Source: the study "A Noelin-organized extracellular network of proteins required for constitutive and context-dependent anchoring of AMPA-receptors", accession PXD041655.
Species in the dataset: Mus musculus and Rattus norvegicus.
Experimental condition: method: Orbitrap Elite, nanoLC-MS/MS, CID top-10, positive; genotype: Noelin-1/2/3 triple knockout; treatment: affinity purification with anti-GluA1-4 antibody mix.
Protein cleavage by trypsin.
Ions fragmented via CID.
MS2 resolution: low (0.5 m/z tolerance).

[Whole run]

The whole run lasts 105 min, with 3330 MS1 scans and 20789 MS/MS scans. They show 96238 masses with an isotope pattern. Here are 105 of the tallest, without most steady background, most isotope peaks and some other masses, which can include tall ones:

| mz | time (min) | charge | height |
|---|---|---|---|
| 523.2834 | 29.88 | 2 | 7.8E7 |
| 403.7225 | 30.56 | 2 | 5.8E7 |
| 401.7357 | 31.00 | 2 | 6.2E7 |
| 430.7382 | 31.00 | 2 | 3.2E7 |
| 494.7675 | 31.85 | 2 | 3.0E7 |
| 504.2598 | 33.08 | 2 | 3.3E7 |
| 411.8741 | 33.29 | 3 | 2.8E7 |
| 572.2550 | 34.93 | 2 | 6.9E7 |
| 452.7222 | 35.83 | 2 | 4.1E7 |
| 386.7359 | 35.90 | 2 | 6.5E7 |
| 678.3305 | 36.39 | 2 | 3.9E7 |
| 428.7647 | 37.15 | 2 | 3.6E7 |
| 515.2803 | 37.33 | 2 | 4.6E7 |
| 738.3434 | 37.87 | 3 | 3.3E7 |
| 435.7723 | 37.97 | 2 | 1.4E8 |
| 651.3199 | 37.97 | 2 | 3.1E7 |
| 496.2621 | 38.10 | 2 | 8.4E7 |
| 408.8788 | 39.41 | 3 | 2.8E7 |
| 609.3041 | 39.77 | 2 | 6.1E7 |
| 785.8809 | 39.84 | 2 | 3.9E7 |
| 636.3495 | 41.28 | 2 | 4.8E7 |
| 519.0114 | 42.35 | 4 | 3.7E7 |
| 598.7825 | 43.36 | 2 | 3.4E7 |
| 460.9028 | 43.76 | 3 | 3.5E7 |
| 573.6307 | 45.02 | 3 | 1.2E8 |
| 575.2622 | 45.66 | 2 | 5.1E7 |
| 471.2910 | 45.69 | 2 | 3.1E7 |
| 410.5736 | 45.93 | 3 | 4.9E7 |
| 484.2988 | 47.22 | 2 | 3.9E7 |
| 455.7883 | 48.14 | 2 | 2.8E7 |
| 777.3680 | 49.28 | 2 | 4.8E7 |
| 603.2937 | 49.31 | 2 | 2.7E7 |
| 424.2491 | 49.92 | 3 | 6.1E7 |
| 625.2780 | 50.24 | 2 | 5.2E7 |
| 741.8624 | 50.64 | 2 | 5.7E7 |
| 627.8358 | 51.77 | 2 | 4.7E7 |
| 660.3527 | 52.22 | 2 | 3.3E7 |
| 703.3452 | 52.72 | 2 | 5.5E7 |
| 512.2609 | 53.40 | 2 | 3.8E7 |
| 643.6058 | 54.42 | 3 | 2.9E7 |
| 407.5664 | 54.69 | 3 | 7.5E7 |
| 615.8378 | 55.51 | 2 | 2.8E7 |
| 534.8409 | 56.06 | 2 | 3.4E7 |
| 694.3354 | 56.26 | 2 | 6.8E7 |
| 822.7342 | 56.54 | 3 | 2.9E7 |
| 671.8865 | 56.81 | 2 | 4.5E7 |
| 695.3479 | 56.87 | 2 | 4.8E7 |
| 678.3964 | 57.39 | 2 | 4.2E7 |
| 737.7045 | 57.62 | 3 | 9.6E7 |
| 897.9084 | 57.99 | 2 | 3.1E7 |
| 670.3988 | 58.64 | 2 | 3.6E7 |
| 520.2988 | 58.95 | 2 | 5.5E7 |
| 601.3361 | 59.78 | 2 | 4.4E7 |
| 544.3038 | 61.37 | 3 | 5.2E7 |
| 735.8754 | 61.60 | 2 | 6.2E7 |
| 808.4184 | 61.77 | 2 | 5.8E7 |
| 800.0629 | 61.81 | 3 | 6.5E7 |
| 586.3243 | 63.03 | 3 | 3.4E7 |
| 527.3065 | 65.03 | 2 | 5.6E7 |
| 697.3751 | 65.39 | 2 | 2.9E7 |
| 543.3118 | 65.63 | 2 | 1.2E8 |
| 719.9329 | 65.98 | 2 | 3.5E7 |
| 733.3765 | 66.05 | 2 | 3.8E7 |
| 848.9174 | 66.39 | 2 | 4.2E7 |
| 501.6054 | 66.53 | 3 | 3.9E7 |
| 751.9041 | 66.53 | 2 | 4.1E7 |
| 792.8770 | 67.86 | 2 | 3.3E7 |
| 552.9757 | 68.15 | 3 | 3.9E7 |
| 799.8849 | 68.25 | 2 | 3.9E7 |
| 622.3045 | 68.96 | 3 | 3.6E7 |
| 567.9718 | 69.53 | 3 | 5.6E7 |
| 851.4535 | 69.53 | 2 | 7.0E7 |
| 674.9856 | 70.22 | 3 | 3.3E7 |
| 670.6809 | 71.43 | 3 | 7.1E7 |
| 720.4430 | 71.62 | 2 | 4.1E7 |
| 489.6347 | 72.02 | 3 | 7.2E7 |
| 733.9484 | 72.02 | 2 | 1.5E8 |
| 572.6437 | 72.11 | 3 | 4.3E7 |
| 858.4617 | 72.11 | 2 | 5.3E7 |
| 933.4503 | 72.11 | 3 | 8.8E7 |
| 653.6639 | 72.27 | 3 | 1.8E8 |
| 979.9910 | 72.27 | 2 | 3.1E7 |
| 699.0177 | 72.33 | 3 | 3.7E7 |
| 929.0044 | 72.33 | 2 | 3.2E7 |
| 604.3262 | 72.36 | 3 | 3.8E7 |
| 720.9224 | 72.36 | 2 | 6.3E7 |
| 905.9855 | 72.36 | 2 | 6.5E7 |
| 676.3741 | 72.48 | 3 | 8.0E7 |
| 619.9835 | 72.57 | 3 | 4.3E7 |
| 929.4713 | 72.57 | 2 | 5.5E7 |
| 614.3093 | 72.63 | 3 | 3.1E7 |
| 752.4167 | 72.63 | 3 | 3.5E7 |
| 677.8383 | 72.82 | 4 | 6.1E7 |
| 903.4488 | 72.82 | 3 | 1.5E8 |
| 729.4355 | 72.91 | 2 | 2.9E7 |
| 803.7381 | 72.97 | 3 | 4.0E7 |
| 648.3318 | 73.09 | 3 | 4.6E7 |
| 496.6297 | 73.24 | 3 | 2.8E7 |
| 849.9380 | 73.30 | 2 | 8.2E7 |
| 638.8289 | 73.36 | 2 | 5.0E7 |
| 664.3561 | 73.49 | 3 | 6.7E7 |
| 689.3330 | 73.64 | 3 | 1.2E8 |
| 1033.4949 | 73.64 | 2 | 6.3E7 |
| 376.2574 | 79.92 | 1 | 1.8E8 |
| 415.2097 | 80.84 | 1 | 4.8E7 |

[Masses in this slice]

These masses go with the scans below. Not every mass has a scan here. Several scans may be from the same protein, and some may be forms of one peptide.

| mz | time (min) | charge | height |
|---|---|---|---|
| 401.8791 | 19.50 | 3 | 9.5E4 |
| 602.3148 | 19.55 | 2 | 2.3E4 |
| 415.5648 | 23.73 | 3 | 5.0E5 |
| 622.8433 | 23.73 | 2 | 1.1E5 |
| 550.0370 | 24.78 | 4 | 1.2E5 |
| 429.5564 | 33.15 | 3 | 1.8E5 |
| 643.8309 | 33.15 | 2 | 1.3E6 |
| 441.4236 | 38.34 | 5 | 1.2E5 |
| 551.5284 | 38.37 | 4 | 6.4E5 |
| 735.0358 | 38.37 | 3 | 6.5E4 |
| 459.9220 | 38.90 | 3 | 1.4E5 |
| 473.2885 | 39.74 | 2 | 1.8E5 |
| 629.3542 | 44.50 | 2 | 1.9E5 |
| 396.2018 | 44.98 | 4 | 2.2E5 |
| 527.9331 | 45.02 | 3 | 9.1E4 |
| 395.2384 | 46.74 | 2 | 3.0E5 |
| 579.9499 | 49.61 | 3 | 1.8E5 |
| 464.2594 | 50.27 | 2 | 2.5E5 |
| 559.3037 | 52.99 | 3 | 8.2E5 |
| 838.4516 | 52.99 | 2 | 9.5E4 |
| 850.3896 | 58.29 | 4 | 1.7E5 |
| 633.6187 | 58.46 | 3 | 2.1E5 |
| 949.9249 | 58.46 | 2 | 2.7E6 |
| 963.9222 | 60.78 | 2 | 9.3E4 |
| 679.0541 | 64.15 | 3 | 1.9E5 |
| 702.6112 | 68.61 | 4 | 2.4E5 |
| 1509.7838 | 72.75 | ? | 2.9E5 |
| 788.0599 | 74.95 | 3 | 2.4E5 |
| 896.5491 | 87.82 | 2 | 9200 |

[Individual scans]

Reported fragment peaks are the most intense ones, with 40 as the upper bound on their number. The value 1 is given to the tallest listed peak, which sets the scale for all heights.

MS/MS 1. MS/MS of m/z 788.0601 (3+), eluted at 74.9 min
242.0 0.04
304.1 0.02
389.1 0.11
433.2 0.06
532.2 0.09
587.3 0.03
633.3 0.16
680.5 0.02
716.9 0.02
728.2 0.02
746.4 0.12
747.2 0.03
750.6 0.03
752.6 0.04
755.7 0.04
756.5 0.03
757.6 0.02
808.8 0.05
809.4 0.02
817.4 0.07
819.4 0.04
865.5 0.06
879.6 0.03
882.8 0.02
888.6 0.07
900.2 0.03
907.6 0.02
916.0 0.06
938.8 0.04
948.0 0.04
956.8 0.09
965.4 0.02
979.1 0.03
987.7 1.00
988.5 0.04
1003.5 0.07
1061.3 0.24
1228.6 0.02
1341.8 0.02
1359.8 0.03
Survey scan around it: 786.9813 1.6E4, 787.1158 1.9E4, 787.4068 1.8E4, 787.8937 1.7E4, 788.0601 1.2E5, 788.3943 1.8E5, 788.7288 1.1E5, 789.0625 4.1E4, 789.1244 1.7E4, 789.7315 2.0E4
Ions assigned: 304.1 y2+ +ER; 433.2 y3+ +E; 532.2 y4+ +V; 633.3 y5+ +T; 746.4 y6+ +I; 817.4 y7+ +A; 1003.5 y8+ +W; 987.7 y18++; 1061.3 y19++ +F; 242.0 b2+ +(ac)-AQ; 389.1 b3+ +F; 587.3 b5+ +PT; 1359.8 b13+; 680.5 b13++; 808.8 b15++ +WA; 865.5 b16++ +I; 916.0 b17++ +T; 965.4 b18++ +V; 879.6 y16-H2O++; 956.8 b18-H2O++
Leading candidate: (ac)-AQFPTPFGGSLDVWAITVEER
Assignment confidence: 0.99
Protein: Intersectin-1 (Itsn1, Q9Z0R4)

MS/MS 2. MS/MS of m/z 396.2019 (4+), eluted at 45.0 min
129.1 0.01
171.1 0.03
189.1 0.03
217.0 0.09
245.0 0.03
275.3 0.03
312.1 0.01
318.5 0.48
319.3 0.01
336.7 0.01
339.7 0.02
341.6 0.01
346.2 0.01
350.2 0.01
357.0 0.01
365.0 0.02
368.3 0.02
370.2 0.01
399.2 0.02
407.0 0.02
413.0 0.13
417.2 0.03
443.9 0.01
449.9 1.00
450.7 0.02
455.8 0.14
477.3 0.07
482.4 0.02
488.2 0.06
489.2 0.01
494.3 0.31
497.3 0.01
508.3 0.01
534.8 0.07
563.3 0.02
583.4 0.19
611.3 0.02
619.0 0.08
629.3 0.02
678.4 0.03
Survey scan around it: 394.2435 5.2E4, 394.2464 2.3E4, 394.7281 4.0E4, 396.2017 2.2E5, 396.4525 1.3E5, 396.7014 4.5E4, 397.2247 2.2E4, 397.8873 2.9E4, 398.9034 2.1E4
Ions assigned: 275.3 y4++; 678.4 y5+ +E; 477.3 y7++ +FK; 318.5 y7+++; 534.8 y8++ +D; 583.4 y9++ +P; 619.0 y10++ +A; 413.0 y10+++; 455.8 y11+++ +E; 494.3 y12+++ +D; 217.0 b2+ +TD; 417.2 b4+ +EA; 629.3 b6+ +PD; 189.1 a2+
Leading candidate: TDEAPDFKEFVKR
Assignment confidence: 0.99
Protein: Intersectin-1 (Itsn1, Q9Z0R4)

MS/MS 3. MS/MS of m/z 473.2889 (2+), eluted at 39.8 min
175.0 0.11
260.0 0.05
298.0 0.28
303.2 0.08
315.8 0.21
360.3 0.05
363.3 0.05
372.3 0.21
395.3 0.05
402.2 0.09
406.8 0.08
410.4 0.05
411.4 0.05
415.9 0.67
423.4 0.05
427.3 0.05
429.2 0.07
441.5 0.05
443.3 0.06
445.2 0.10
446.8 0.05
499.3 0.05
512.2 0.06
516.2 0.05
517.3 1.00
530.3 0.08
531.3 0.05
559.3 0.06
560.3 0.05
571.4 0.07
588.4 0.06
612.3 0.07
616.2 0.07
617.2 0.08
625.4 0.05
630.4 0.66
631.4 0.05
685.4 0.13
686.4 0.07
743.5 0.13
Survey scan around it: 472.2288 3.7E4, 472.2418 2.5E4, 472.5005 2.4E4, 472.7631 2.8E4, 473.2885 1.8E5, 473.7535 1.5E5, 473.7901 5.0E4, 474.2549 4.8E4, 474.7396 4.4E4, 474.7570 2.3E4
Ions assigned: 303.2 y2+ +KR; 517.3 y4+ +TL; 630.4 y5+ +L; 315.8 y5++; 743.5 y6+ +L; 372.3 y6++; 415.9 y7++ +S; 429.2 b4+; 530.3 b5+ +T; 499.3 y4-H2O+; 612.3 y5-H2O+; 298.0 b3-H2O+; 512.2 b5-H2O+; 625.4 b6-H2O+; 175.0 a2+ or y1+; 631.4 y5+ iso1
Leading candidate: DSLLTLKR
Assignment confidence: 0.99
Protein: Intersectin-1 (Itsn1, Q9Z0R4)

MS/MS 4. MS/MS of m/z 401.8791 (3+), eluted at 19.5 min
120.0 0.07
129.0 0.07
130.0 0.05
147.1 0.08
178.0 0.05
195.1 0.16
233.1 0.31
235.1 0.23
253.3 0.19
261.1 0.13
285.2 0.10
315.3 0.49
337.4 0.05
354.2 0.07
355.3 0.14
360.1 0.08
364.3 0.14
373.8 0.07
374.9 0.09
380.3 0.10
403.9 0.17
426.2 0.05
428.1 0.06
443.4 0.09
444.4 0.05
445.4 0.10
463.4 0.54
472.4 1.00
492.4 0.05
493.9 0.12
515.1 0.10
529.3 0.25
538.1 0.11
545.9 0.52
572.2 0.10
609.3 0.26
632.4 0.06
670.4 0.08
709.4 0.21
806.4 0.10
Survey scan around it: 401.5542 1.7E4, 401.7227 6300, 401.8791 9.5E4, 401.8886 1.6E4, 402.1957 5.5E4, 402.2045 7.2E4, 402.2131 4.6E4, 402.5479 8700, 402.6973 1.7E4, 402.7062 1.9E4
Ions assigned: 147.1 y1+ +K; 315.3 y3+ +PA; 572.2 y5+ +QE; 709.4 y6+ +H; 355.3 y6++; 806.4 y7+ +P; 403.9 y7++; 472.4 y8++ +H; 545.9 y9++ +F; 364.3 y9+++; 261.1 b2+ +LF; 632.4 b5+ +HPH; 445.4 b7++ +QE; 493.9 b8++ +P; 529.3 b9++ +A; 129.0 y1-H2O+; 426.2 y4-H2O+; 463.4 y8-H2O++; 380.3 b3-H2O+; 233.1 a2+; 120.0 imm. F
Leading candidate: LFHPHQEPAK
Assignment confidence: 0.99
Protein: Intersectin-1 (Itsn1, Q9Z0R4)

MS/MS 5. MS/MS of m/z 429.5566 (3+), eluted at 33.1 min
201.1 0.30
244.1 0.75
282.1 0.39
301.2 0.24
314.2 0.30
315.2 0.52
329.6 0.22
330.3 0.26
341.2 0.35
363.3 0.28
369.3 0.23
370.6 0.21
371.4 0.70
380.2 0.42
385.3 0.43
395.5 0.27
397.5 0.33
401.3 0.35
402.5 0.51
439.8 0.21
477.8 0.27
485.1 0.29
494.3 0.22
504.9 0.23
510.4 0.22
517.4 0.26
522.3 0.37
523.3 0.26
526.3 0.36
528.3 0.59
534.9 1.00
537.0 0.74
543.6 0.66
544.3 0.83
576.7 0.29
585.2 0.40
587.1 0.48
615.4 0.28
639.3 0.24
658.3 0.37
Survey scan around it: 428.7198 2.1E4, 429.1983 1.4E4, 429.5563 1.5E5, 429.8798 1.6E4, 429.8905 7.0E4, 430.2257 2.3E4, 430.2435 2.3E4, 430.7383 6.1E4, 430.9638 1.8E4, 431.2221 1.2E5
Ions assigned: 244.1 y2+ +PK; 315.2 y3+ +A; 544.3 y5+ +DN; 658.3 y6+ +N; 329.6 y6++; 380.2 y7++ +T; 494.3 y9++ +LD; 543.6 y10++ +V; 201.1 b2+ +VT; 528.3 b5+ +VLD; 522.3 b10++; 282.1 b3-H2O+; 510.4 b5-H2O+; 363.3 b7-H2O++; 477.8 b9-H2O++
Leading candidate: VTVLDTNDNAPK
Assignment confidence: 0.99
Protein: Protocadherin 1 (Pcdh1, F7BJK1)

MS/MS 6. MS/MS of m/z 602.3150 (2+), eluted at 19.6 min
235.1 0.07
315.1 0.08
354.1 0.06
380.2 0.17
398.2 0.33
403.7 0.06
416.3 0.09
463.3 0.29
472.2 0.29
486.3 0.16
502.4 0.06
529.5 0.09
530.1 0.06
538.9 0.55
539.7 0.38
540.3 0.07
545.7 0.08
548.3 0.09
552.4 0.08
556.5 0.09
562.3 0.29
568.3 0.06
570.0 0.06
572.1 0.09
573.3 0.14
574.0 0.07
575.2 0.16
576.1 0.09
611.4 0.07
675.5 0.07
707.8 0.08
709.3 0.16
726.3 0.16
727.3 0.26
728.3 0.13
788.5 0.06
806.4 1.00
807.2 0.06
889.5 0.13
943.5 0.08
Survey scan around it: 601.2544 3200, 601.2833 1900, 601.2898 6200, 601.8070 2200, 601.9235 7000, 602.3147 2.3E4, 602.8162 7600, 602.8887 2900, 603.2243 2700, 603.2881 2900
The same neutral mass as scan 4, at another charge and at about the same time. Recurring here: scan 4's y3+, y6+, y7+, y7++, y8++ and y9++.
Ions assigned: 315.1 y3+ +PAK; 709.3 y6+ +HQE; 806.4 y7+ +P; 403.7 y7++; 943.5 y8+ +H; 472.2 y8++; 545.7 y9++ +F; 398.2 b3+ +LFH; 889.5 b7+; 788.5 y7-H2O+; 380.2 b3-H2O+; 807.2 y7+ iso1
Leading candidate: LFHPHQEPAK
Assignment confidence: 0.99
Protein: Intersectin-1 (Itsn1, Q9Z0R4)

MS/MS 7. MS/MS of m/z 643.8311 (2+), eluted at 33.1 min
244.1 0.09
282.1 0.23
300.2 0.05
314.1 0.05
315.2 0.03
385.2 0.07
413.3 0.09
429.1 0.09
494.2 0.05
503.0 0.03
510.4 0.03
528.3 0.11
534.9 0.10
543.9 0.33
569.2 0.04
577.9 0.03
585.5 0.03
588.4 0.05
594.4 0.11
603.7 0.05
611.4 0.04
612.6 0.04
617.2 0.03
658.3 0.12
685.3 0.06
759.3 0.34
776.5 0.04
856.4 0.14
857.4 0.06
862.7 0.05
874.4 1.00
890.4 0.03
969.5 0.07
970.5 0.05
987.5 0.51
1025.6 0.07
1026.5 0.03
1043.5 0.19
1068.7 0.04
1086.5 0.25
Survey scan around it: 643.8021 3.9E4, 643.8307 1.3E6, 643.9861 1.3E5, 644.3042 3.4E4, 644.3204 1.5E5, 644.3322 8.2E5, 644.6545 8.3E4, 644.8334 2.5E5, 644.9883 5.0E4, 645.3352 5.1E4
The same neutral mass as scan 5, in a different charge state and at about the same time. The peaks in common include that scan's b5+, y2+, y3+, y6+, y9++ and y10++.
Ions assigned: 244.1 y2+ +PK; 315.2 y3+ +A; 429.1 y4+ +N; 658.3 y6+ +ND; 759.3 y7+ +T; 874.4 y8+ +D; 987.5 y9+ +L; 494.2 y9++; 1086.5 y10+ +V; 543.9 y10++; 594.4 y11++ +T; 300.2 b3+ +VTV; 413.3 b4+ +L; 528.3 b5+ +D; 1043.5 b10+; 856.4 y8-H2O+; 969.5 y9-H2O+; 534.9 y10-H2O++; 282.1 b3-H2O+; 510.4 b5-H2O+; 611.4 b6-H2O+; 1025.6 b10-H2O+; 385.2 a4+
Leading candidate: VTVLDTNDNAPK
Assignment confidence: 0.99
Protein: Protocadherin 1 (Pcdh1, F7BJK1)

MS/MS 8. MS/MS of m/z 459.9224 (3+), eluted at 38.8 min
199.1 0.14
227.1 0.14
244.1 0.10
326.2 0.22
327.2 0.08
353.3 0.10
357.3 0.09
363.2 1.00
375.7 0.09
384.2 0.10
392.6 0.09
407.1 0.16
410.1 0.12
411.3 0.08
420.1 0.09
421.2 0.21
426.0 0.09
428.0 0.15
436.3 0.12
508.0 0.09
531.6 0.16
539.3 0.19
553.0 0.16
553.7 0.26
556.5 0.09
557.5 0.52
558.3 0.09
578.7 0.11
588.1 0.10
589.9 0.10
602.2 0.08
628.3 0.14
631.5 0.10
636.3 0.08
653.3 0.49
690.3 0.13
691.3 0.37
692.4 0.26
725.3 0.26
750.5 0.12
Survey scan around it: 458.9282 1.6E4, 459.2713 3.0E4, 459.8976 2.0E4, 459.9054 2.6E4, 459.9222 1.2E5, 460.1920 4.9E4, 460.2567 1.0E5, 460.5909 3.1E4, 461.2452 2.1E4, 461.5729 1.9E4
Ions assigned: 357.3 y3+ +PLK; 628.3 y5+ +C(pam)P; 725.3 y6+ +P; 363.2 y6++; 539.3 b5+; 653.3 b6+ +N; 750.5 b7+ +P; 375.7 b7++; 436.3 y4-H2O+
Leading candidate: VPITQNPC(pam)PPLK
Assignment confidence: 0.40
Protein: Igh protein (Igh, Q58E56), if the peptide is right

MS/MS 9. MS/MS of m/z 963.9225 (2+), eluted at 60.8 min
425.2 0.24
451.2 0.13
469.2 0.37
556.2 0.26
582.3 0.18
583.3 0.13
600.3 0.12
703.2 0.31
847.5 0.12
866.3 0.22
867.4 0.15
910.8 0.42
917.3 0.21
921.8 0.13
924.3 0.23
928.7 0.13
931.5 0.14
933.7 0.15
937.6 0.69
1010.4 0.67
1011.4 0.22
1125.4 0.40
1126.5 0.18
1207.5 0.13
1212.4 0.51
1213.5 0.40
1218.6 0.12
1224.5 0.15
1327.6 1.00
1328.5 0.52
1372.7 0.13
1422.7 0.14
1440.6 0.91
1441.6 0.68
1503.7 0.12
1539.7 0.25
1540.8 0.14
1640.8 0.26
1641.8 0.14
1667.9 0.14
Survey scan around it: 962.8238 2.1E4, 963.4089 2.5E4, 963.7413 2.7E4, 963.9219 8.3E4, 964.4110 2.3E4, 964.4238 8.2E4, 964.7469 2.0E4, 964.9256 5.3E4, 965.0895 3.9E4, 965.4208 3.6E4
Ions assigned: 425.2 y3+ +YS(fo)K; 556.2 y4+ +M; 703.2 y5+ +F; 866.3 y6+ +Y; 1010.4 y8+ +GS; 1125.4 y9+ +D; 1212.4 y10+ +S; 1327.6 y11+ +D; 1440.6 y12+ +L; 1539.7 y13+ +V; 1640.8 y14+ +T; 600.3 b6+; 917.3 b9+ +DSD; 1224.5 b12+ +GSY; 847.5 y15-H2O++; 469.2 b5-H2O+; 582.3 b6-H2O+; 1207.5 b12-NH3+; 867.4 y6+ iso1; 1011.4 y8+ iso1; 1126.5 y9+ iso1; 1213.5 y10+ iso1; 1328.5 y11+ iso1; 1441.6 y12+ iso1; 1540.8 y13+ iso1; 1641.8 y14+ iso1
Leading candidate: NTATVLDSDGSYFMYS(fo)K
Assignment confidence: 0.85
Protein: Igh protein (Igh, Q58E56)

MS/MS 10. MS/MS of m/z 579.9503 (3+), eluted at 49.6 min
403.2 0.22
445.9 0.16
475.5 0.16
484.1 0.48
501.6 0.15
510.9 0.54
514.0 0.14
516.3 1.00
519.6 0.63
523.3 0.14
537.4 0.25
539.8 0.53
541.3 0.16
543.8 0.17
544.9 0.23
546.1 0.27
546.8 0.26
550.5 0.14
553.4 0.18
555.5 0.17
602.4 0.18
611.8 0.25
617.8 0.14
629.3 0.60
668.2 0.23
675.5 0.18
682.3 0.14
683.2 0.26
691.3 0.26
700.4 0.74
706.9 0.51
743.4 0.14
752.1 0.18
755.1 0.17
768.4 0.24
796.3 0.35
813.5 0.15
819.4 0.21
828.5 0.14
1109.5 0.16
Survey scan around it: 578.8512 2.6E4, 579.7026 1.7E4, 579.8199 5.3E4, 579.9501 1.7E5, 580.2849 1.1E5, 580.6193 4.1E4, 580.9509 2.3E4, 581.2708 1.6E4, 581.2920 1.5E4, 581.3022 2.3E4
Ions assigned: 403.2 y3+ +QQK; 516.3 y4+ +I; 629.3 y5+ +L; 700.4 y6+ +A; 828.5 y8+ +GA; 683.2 b5+; 484.1 b8++ +LNG; 519.6 b9++ +A; 1109.5 b10+ +A; 555.5 b10++; 611.8 b11++ +L; 668.2 b12++ +I; 706.9 y13-H2O++; 510.9 b9-H2O++; 796.3 b6+ or b14++
Leading candidate: FC(cam)SC(cam)QLNGAALIQQK
Assignment confidence: 0.80
Could also be: FC(cam)SC(cam)QLNGAALLQQK, 0.15
I/L variants: identical fragment masses.
Protein: Intersectin-1 (Itsn1, Q9Z0R4)

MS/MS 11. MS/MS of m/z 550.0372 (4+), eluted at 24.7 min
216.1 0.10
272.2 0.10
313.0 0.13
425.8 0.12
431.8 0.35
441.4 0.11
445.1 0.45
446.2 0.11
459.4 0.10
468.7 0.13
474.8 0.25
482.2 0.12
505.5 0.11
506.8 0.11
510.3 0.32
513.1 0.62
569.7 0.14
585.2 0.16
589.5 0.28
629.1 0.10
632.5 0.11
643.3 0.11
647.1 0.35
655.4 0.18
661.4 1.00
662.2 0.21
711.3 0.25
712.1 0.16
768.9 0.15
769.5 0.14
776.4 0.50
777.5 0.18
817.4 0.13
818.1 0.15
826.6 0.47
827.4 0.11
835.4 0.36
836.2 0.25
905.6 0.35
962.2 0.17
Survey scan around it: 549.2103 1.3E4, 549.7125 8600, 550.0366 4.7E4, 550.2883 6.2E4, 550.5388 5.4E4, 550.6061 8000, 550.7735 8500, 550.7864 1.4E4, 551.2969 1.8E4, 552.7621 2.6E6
Ions assigned: 445.1 y4+; 661.4 y6+ +DT; 776.4 y7+ +D; 835.4 y15++; 632.5 y17+++ +PK; 216.1 b2+ +SK; 589.5 b11++; 647.1 b12++ +D; 431.8 b12+++; 711.3 b13++ +E; 768.9 b14++ +D; 513.1 b14+++; 826.6 b15++ +D; 585.2 b16+++ +T; 962.2 b18++ +GL; 643.3 y6-H2O+; 510.3 b5-H2O+; 905.6 b17++ or y8+; 446.2 y4+ iso1; 662.2 y6+ iso1; 777.5 y7+ iso1
Leading candidate: SKSPKPVKPVEDEDDTGLQK
Assignment confidence: 0.99
Protein: Protocadherin 1 (Pcdh1, F7BJK1)

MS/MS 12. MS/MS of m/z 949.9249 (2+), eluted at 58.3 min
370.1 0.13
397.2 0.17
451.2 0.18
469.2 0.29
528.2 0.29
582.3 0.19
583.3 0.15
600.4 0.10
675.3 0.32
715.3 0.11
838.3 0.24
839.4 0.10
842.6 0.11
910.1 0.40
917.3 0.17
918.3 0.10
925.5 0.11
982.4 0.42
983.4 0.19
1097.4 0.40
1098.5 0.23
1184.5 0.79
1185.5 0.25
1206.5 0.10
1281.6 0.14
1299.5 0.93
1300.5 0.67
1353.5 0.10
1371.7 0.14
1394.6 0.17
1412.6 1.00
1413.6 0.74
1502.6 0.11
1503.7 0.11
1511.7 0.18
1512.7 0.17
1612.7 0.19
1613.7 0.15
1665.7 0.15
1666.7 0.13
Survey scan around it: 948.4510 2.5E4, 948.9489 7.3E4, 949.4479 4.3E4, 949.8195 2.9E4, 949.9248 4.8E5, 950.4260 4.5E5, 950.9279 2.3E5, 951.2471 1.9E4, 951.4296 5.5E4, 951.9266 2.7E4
Relative to scan 9, this peptide measures about 28.00 Da lighter. Shared peaks include scan 9's b6+ and b9+. Moved by the same mass: scan 9's y3+ to 397.2, y4+ to 528.2, y5+ to 675.3, y6+ to 838.3, y8+ to 982.4.
Ions assigned: 397.2 y3+ +YSK; 528.2 y4+ +M; 675.3 y5+ +F; 838.3 y6+ +Y; 925.5 y7+ +S; 982.4 y8+ +G; 1097.4 y9+ +D; 1184.5 y10+ +S; 1299.5 y11+ +D; 1412.6 y12+ +L; 1511.7 y13+ +V; 1612.7 y14+ +T; 842.6 y15++ +A; 600.4 b6+; 715.3 b7+ +D; 917.3 b9+ +SD; 1371.7 b13+; 1502.6 b14+ +M; 1665.7 b15+ +Y; 1281.6 y11-H2O+; 1394.6 y12-H2O+; 370.1 b4-H2O+; 469.2 b5-H2O+; 582.3 b6-H2O+; 1206.5 b12-H2O+; 1353.5 b13-H2O+; 839.4 y6+ iso1; 918.3 b9+ iso1; 983.4 y8+ iso1; 1098.5 y9+ iso1; 1185.5 y10+ iso1; 1300.5 y11+ iso1; 1413.6 y12+ iso1; 1503.7 b14+ iso1; 1512.7 y13+ iso1; 1613.7 y14+ iso1
Leading candidate: NTATVLDSDGSYFMYSK
Assignment confidence: 0.99
Protein: Igh protein (Igh, Q58E56)

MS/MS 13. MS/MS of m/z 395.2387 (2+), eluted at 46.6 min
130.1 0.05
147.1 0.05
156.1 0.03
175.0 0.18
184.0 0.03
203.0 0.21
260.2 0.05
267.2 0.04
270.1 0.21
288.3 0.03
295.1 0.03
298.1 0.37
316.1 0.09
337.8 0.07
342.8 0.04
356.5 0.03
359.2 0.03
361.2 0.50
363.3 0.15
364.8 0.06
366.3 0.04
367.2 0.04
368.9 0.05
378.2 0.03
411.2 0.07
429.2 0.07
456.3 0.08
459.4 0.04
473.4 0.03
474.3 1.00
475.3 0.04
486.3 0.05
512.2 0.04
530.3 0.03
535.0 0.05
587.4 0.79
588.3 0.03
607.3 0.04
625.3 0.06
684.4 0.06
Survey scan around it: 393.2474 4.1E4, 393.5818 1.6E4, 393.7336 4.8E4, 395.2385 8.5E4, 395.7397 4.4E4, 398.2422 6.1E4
Against scan 3, this peptide measures about 156.10 Da lighter. The peaks in common include scan 3's b4+ and b5+. Moved by the same mass: that scan's y2+ to 147.1 (y1+ here), y4+ to 361.2 (y3+ here), y5+ to 474.3 (y4+ here), y6+ to 587.4 (y5+ here).
Ions assigned: 147.1 y1+ +K; 260.2 y2+ +L; 361.2 y3+ +T; 474.3 y4+ +L; 587.4 y5+ +L; 203.0 b2+ +DS; 316.1 b3+ +L; 429.2 b4+ +L; 530.3 b5+ +T; 130.1 y1-NH3+; 456.3 y4-H2O+; 298.1 b3-H2O+; 411.2 b4-H2O+; 512.2 b5-H2O+; 625.3 b6-H2O+; 175.0 a2+; 475.3 y4+ iso1; 588.3 y5+ iso1
Leading candidate: DSLLTLK
Assignment confidence: 0.99
Protein: Intersectin-1 (Itsn1, Q9Z0R4)

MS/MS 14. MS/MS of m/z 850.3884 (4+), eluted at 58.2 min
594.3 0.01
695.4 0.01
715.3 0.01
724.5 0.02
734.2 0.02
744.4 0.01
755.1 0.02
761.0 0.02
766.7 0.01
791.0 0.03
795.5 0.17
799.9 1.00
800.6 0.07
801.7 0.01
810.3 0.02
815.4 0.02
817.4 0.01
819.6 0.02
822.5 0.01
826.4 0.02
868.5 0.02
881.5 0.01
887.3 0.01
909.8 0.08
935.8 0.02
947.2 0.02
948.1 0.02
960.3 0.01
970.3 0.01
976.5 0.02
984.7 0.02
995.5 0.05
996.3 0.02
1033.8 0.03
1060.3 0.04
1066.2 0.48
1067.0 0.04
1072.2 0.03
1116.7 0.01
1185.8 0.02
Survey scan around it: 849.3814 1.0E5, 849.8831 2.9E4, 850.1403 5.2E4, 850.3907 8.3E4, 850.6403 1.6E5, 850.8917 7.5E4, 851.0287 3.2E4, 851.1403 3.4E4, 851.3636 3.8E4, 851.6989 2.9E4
Ions assigned: 1072.2 y19++; 761.0 y20+++ +H; 909.8 y24+++; 947.2 y25+++ +I; 976.5 y26+++ +S; 1033.8 y28+++ +DG; 1066.2 y29+++ +P; 795.5 b22-H2O+++
Leading candidate: TTPDGSIGEMEHPENDLRPLPDVAMTGTC(cam)TR picked at isotope +1
Assignment confidence: 0.30
Protein: Protocadherin 1 (Pcdh1, F7BJK1), if the peptide is right

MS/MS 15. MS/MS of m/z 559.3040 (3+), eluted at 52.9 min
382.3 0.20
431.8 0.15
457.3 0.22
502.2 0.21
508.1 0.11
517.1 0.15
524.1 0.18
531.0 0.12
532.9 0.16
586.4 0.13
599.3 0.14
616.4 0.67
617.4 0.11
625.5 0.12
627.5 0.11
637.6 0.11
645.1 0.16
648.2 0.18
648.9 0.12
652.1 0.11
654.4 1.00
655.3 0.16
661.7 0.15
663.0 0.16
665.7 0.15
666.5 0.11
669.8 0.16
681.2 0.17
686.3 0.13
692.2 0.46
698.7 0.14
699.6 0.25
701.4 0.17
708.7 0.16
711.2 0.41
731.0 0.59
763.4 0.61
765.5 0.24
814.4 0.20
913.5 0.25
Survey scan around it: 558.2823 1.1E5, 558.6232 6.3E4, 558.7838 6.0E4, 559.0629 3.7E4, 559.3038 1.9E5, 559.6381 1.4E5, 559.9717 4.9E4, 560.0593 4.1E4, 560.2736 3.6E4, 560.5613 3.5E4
Ions assigned: 502.2 y4+; 616.4 y5+ +N; 763.4 y6+ +F; 382.3 y6++; 431.8 y7++ +V; 731.0 y12++; 586.4 b5+; 814.4 b7+ +ID; 913.5 b8+ +V; 531.0 b9++ +F; 645.1 b11++ +NN; 765.5 b13++ +QL; 599.3 y5-NH3+; 457.3 b4+ or b8++; 617.4 y5+ iso1
Leading candidate: SKLQEIDVFNNQLK
Assignment confidence: 0.99
Protein: Intersectin-1 (Itsn1, Q9Z0R4)

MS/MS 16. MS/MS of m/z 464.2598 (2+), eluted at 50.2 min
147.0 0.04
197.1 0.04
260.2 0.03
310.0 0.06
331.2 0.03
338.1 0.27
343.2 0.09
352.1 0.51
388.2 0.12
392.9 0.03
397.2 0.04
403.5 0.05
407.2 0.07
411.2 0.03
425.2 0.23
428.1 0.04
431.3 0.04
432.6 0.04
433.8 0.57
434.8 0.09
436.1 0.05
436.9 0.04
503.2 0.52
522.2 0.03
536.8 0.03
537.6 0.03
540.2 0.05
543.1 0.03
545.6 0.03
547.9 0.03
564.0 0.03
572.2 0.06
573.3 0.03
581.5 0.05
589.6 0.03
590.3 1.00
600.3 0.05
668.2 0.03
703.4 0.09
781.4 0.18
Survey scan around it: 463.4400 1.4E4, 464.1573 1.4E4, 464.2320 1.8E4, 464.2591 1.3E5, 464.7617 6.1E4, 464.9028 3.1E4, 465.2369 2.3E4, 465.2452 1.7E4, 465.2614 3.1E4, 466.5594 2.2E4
Ions assigned: 147.0 y1+ +K; 260.2 y2+ +L; 388.2 y3+ +Q; 503.2 y4+ +D; 590.3 y5+ +S; 703.4 y6+ +L; 352.1 y6++; 338.1 b3+ +(pyro)-QIL; 425.2 b4+ +S; 540.2 b5+ +D; 668.2 b6+ +Q; 781.4 b7+ +L; 572.2 y5-H2O+; 343.2 y6-H2O++; 407.2 b4-H2O+; 522.2 b5-H2O+; 197.1 a2+; 397.2 a4+
Leading candidate: (pyro)-QILSDQLK
Assignment confidence: 0.99
Protein: Intersectin-1 (Itsn1, Q9Z0R4)

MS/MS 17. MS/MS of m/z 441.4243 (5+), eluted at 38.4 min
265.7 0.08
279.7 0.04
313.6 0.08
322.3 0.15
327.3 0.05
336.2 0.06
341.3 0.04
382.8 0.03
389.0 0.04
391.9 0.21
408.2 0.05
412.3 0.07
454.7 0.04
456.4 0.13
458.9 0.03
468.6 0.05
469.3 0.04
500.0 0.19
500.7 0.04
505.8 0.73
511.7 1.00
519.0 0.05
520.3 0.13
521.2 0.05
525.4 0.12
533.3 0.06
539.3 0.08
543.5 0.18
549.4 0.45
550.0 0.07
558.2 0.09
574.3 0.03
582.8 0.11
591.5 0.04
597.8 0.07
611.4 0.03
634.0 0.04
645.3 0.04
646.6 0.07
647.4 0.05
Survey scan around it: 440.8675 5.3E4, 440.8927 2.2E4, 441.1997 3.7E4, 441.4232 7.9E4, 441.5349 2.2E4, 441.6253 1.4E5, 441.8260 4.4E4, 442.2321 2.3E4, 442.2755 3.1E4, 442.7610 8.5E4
Ions assigned: 525.4 y4+; 456.4 y7++ +EEQ; 520.3 y8++ +Q; 634.0 y10++ +VQ; 549.4 y13+++ +LEH; 558.2 b4+; 582.8 b9++; 391.9 y6++ or b6-H2O++
Leading candidate: DKQWLEHVQQEEQPRPR
Assignment confidence: 0.99
Protein: Intersectin-1 (Itsn1, Q9Z0R4)

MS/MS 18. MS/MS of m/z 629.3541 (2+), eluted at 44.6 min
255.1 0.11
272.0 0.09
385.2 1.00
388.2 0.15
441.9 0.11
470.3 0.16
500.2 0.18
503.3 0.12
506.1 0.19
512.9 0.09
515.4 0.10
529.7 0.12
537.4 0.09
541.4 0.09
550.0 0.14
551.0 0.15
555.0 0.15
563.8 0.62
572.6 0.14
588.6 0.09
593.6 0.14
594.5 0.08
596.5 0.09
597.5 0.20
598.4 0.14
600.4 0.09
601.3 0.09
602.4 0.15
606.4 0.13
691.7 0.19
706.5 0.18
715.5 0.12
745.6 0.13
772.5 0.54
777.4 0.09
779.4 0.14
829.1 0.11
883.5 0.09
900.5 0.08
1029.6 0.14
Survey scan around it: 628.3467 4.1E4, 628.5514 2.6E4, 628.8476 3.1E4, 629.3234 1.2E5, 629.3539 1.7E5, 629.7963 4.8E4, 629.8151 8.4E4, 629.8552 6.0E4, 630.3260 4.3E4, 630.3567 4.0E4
Ions assigned: nothing assigned
Leading candidate: no confident match

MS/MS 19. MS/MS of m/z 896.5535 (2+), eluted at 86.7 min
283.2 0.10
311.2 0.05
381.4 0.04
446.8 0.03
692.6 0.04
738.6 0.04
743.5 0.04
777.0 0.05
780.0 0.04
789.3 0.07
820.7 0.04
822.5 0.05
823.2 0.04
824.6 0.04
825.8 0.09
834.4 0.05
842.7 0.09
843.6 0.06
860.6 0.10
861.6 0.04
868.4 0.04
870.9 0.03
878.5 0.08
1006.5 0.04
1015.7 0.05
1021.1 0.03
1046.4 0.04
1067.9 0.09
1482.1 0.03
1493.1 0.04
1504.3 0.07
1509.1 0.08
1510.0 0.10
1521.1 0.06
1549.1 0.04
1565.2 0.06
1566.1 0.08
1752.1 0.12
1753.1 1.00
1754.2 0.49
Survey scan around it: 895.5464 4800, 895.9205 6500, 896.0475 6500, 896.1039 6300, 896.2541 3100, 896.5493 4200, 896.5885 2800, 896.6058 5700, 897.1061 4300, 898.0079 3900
Ions assigned: nothing assigned
Leading candidate: unassigned

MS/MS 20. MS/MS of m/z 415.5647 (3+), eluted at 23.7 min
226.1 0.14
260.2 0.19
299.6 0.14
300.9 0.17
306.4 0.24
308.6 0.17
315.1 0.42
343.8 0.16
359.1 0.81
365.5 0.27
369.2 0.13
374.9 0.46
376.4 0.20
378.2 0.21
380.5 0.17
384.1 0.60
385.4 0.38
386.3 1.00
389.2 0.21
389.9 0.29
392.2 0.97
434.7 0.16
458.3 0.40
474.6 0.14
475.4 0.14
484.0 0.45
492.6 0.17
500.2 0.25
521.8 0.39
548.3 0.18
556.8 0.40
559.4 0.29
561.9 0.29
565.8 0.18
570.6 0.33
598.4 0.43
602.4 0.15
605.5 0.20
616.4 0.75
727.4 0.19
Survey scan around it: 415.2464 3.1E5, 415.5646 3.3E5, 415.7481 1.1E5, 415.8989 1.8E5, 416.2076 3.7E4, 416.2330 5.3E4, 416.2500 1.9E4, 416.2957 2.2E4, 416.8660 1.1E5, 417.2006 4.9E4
Ions assigned: 260.2 y2+ +LK; 359.1 y3+ +V; 458.3 y4+ +V; 559.4 y5+ +T; 616.4 y6+ +G; 308.6 y6++; 565.8 y10++; 500.2 b4+; 315.1 b5++ +E; 343.8 b6++ +G; 727.4 y7-H2O+; 226.1 b2-NH3+; 434.7 b8-H2O++
Leading candidate: NKEQEGTVVLK
Assignment confidence: 0.99
Protein: Intersectin-1 (Itsn1, Q9Z0R4)

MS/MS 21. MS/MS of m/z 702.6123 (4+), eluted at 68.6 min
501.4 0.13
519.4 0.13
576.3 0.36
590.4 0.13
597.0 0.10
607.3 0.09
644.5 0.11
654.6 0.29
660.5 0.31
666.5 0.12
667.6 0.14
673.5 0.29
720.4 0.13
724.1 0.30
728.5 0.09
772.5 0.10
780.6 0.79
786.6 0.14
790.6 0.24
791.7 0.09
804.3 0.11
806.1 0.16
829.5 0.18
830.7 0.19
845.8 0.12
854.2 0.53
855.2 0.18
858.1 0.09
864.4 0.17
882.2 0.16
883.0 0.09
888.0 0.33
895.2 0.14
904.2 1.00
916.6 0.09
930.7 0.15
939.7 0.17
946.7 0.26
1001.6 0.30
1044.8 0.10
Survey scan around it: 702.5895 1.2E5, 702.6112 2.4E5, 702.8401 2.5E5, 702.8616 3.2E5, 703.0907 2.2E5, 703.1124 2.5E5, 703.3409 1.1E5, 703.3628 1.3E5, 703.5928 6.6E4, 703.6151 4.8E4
Ions assigned: 519.4 y4+; 576.3 y5+ +G; 790.6 y7+ +TL; 806.1 y16++; 904.2 y18++ +PV; 939.7 y19++ +A; 1044.8 y21++ +PL; 720.4 b7+; 1001.6 b10+ +PLA; 916.6 b19++; 772.5 y7-H2O+; 501.4 y4-H2O+ or b10++; 930.7 b9+ or y19-H2O++; 791.7 y7+ iso1
Leading candidate: TTAPSVYPLAPVC(pam)GGTTGSSVTLGC(cam)LVK
Assignment confidence: 0.35
Protein: Igh protein (Igh, Q58E56), if the peptide is right

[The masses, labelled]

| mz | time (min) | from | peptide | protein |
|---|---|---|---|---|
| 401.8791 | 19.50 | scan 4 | LFHPHQEPAK | Itsn1 |
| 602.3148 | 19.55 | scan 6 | LFHPHQEPAK | Itsn1 |
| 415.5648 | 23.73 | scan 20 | NKEQEGTVVLK | Itsn1 |
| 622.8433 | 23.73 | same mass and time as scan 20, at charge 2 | NKEQEGTVVLK | Itsn1 |
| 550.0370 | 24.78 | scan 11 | SKSPKPVKPVEDEDDTGLQK | Pcdh1 |
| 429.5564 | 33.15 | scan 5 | VTVLDTNDNAPK | Pcdh1 |
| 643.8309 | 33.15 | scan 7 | VTVLDTNDNAPK | Pcdh1 |
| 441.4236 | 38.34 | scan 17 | DKQWLEHVQQEEQPRPR | Itsn1 |
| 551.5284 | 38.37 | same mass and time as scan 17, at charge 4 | DKQWLEHVQQEEQPRPR | Itsn1 |
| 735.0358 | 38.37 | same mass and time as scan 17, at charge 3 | DKQWLEHVQQEEQPRPR | Itsn1 |
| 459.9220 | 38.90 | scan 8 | VPITQNPC(pam)PPLK (only a guess) | Igh, if the peptide is right |
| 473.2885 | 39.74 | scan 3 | DSLLTLKR | Itsn1 |
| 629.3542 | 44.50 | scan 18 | not assigned | - |
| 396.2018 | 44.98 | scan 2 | TDEAPDFKEFVKR | Itsn1 |
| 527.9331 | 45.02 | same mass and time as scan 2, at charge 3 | TDEAPDFKEFVKR | Itsn1 |
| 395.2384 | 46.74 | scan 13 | DSLLTLK | Itsn1 |
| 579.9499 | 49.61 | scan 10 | FC(cam)SC(cam)QLNGAALIQQK (I or L uncertain) | Itsn1 |
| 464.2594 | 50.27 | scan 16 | (pyro)-QILSDQLK | Itsn1 |
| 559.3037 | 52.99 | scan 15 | SKLQEIDVFNNQLK | Itsn1 |
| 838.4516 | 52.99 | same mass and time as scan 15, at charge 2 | SKLQEIDVFNNQLK | Itsn1 |
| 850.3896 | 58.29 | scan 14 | TTPDGSIGEMEHPENDLRPLPDVAMTGTC(cam)TR picked at isotope +1 (only a guess) | Pcdh1, if the peptide is right |
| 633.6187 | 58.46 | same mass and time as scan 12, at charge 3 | NTATVLDSDGSYFMYSK | Igh |
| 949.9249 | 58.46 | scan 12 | NTATVLDSDGSYFMYSK | Igh |
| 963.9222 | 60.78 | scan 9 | NTATVLDSDGSYFMYS(fo)K | Igh |
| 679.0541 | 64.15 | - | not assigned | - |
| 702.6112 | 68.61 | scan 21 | TTAPSVYPLAPVC(pam)GGTTGSSVTLGC(cam)LVK (only a guess) | Igh, if the peptide is right |
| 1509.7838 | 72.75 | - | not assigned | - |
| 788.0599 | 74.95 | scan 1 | (ac)-AQFPTPFGGSLDVWAITVEER | Itsn1 |
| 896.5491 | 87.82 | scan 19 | not assigned | - |

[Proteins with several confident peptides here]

- Scans 1, 2, 3, 4, 6, 10, 13, 15, 16, 17 and 20: 10 peptides of Intersectin-1 (Itsn1, Q9Z0R4). These scans cover residues 2-22, 461-471, 545-552, 562-569, 594-607, 656-672, 706-715 and 1325-1352 of its 1714 residues.
- Scans 5, 7 and 11: 2 peptides of Protocadherin 1 (Pcdh1, F7BJK1). These scans cover residues 107-118 and 755-774 of its 1077 residues. Scan 14 may belong here too.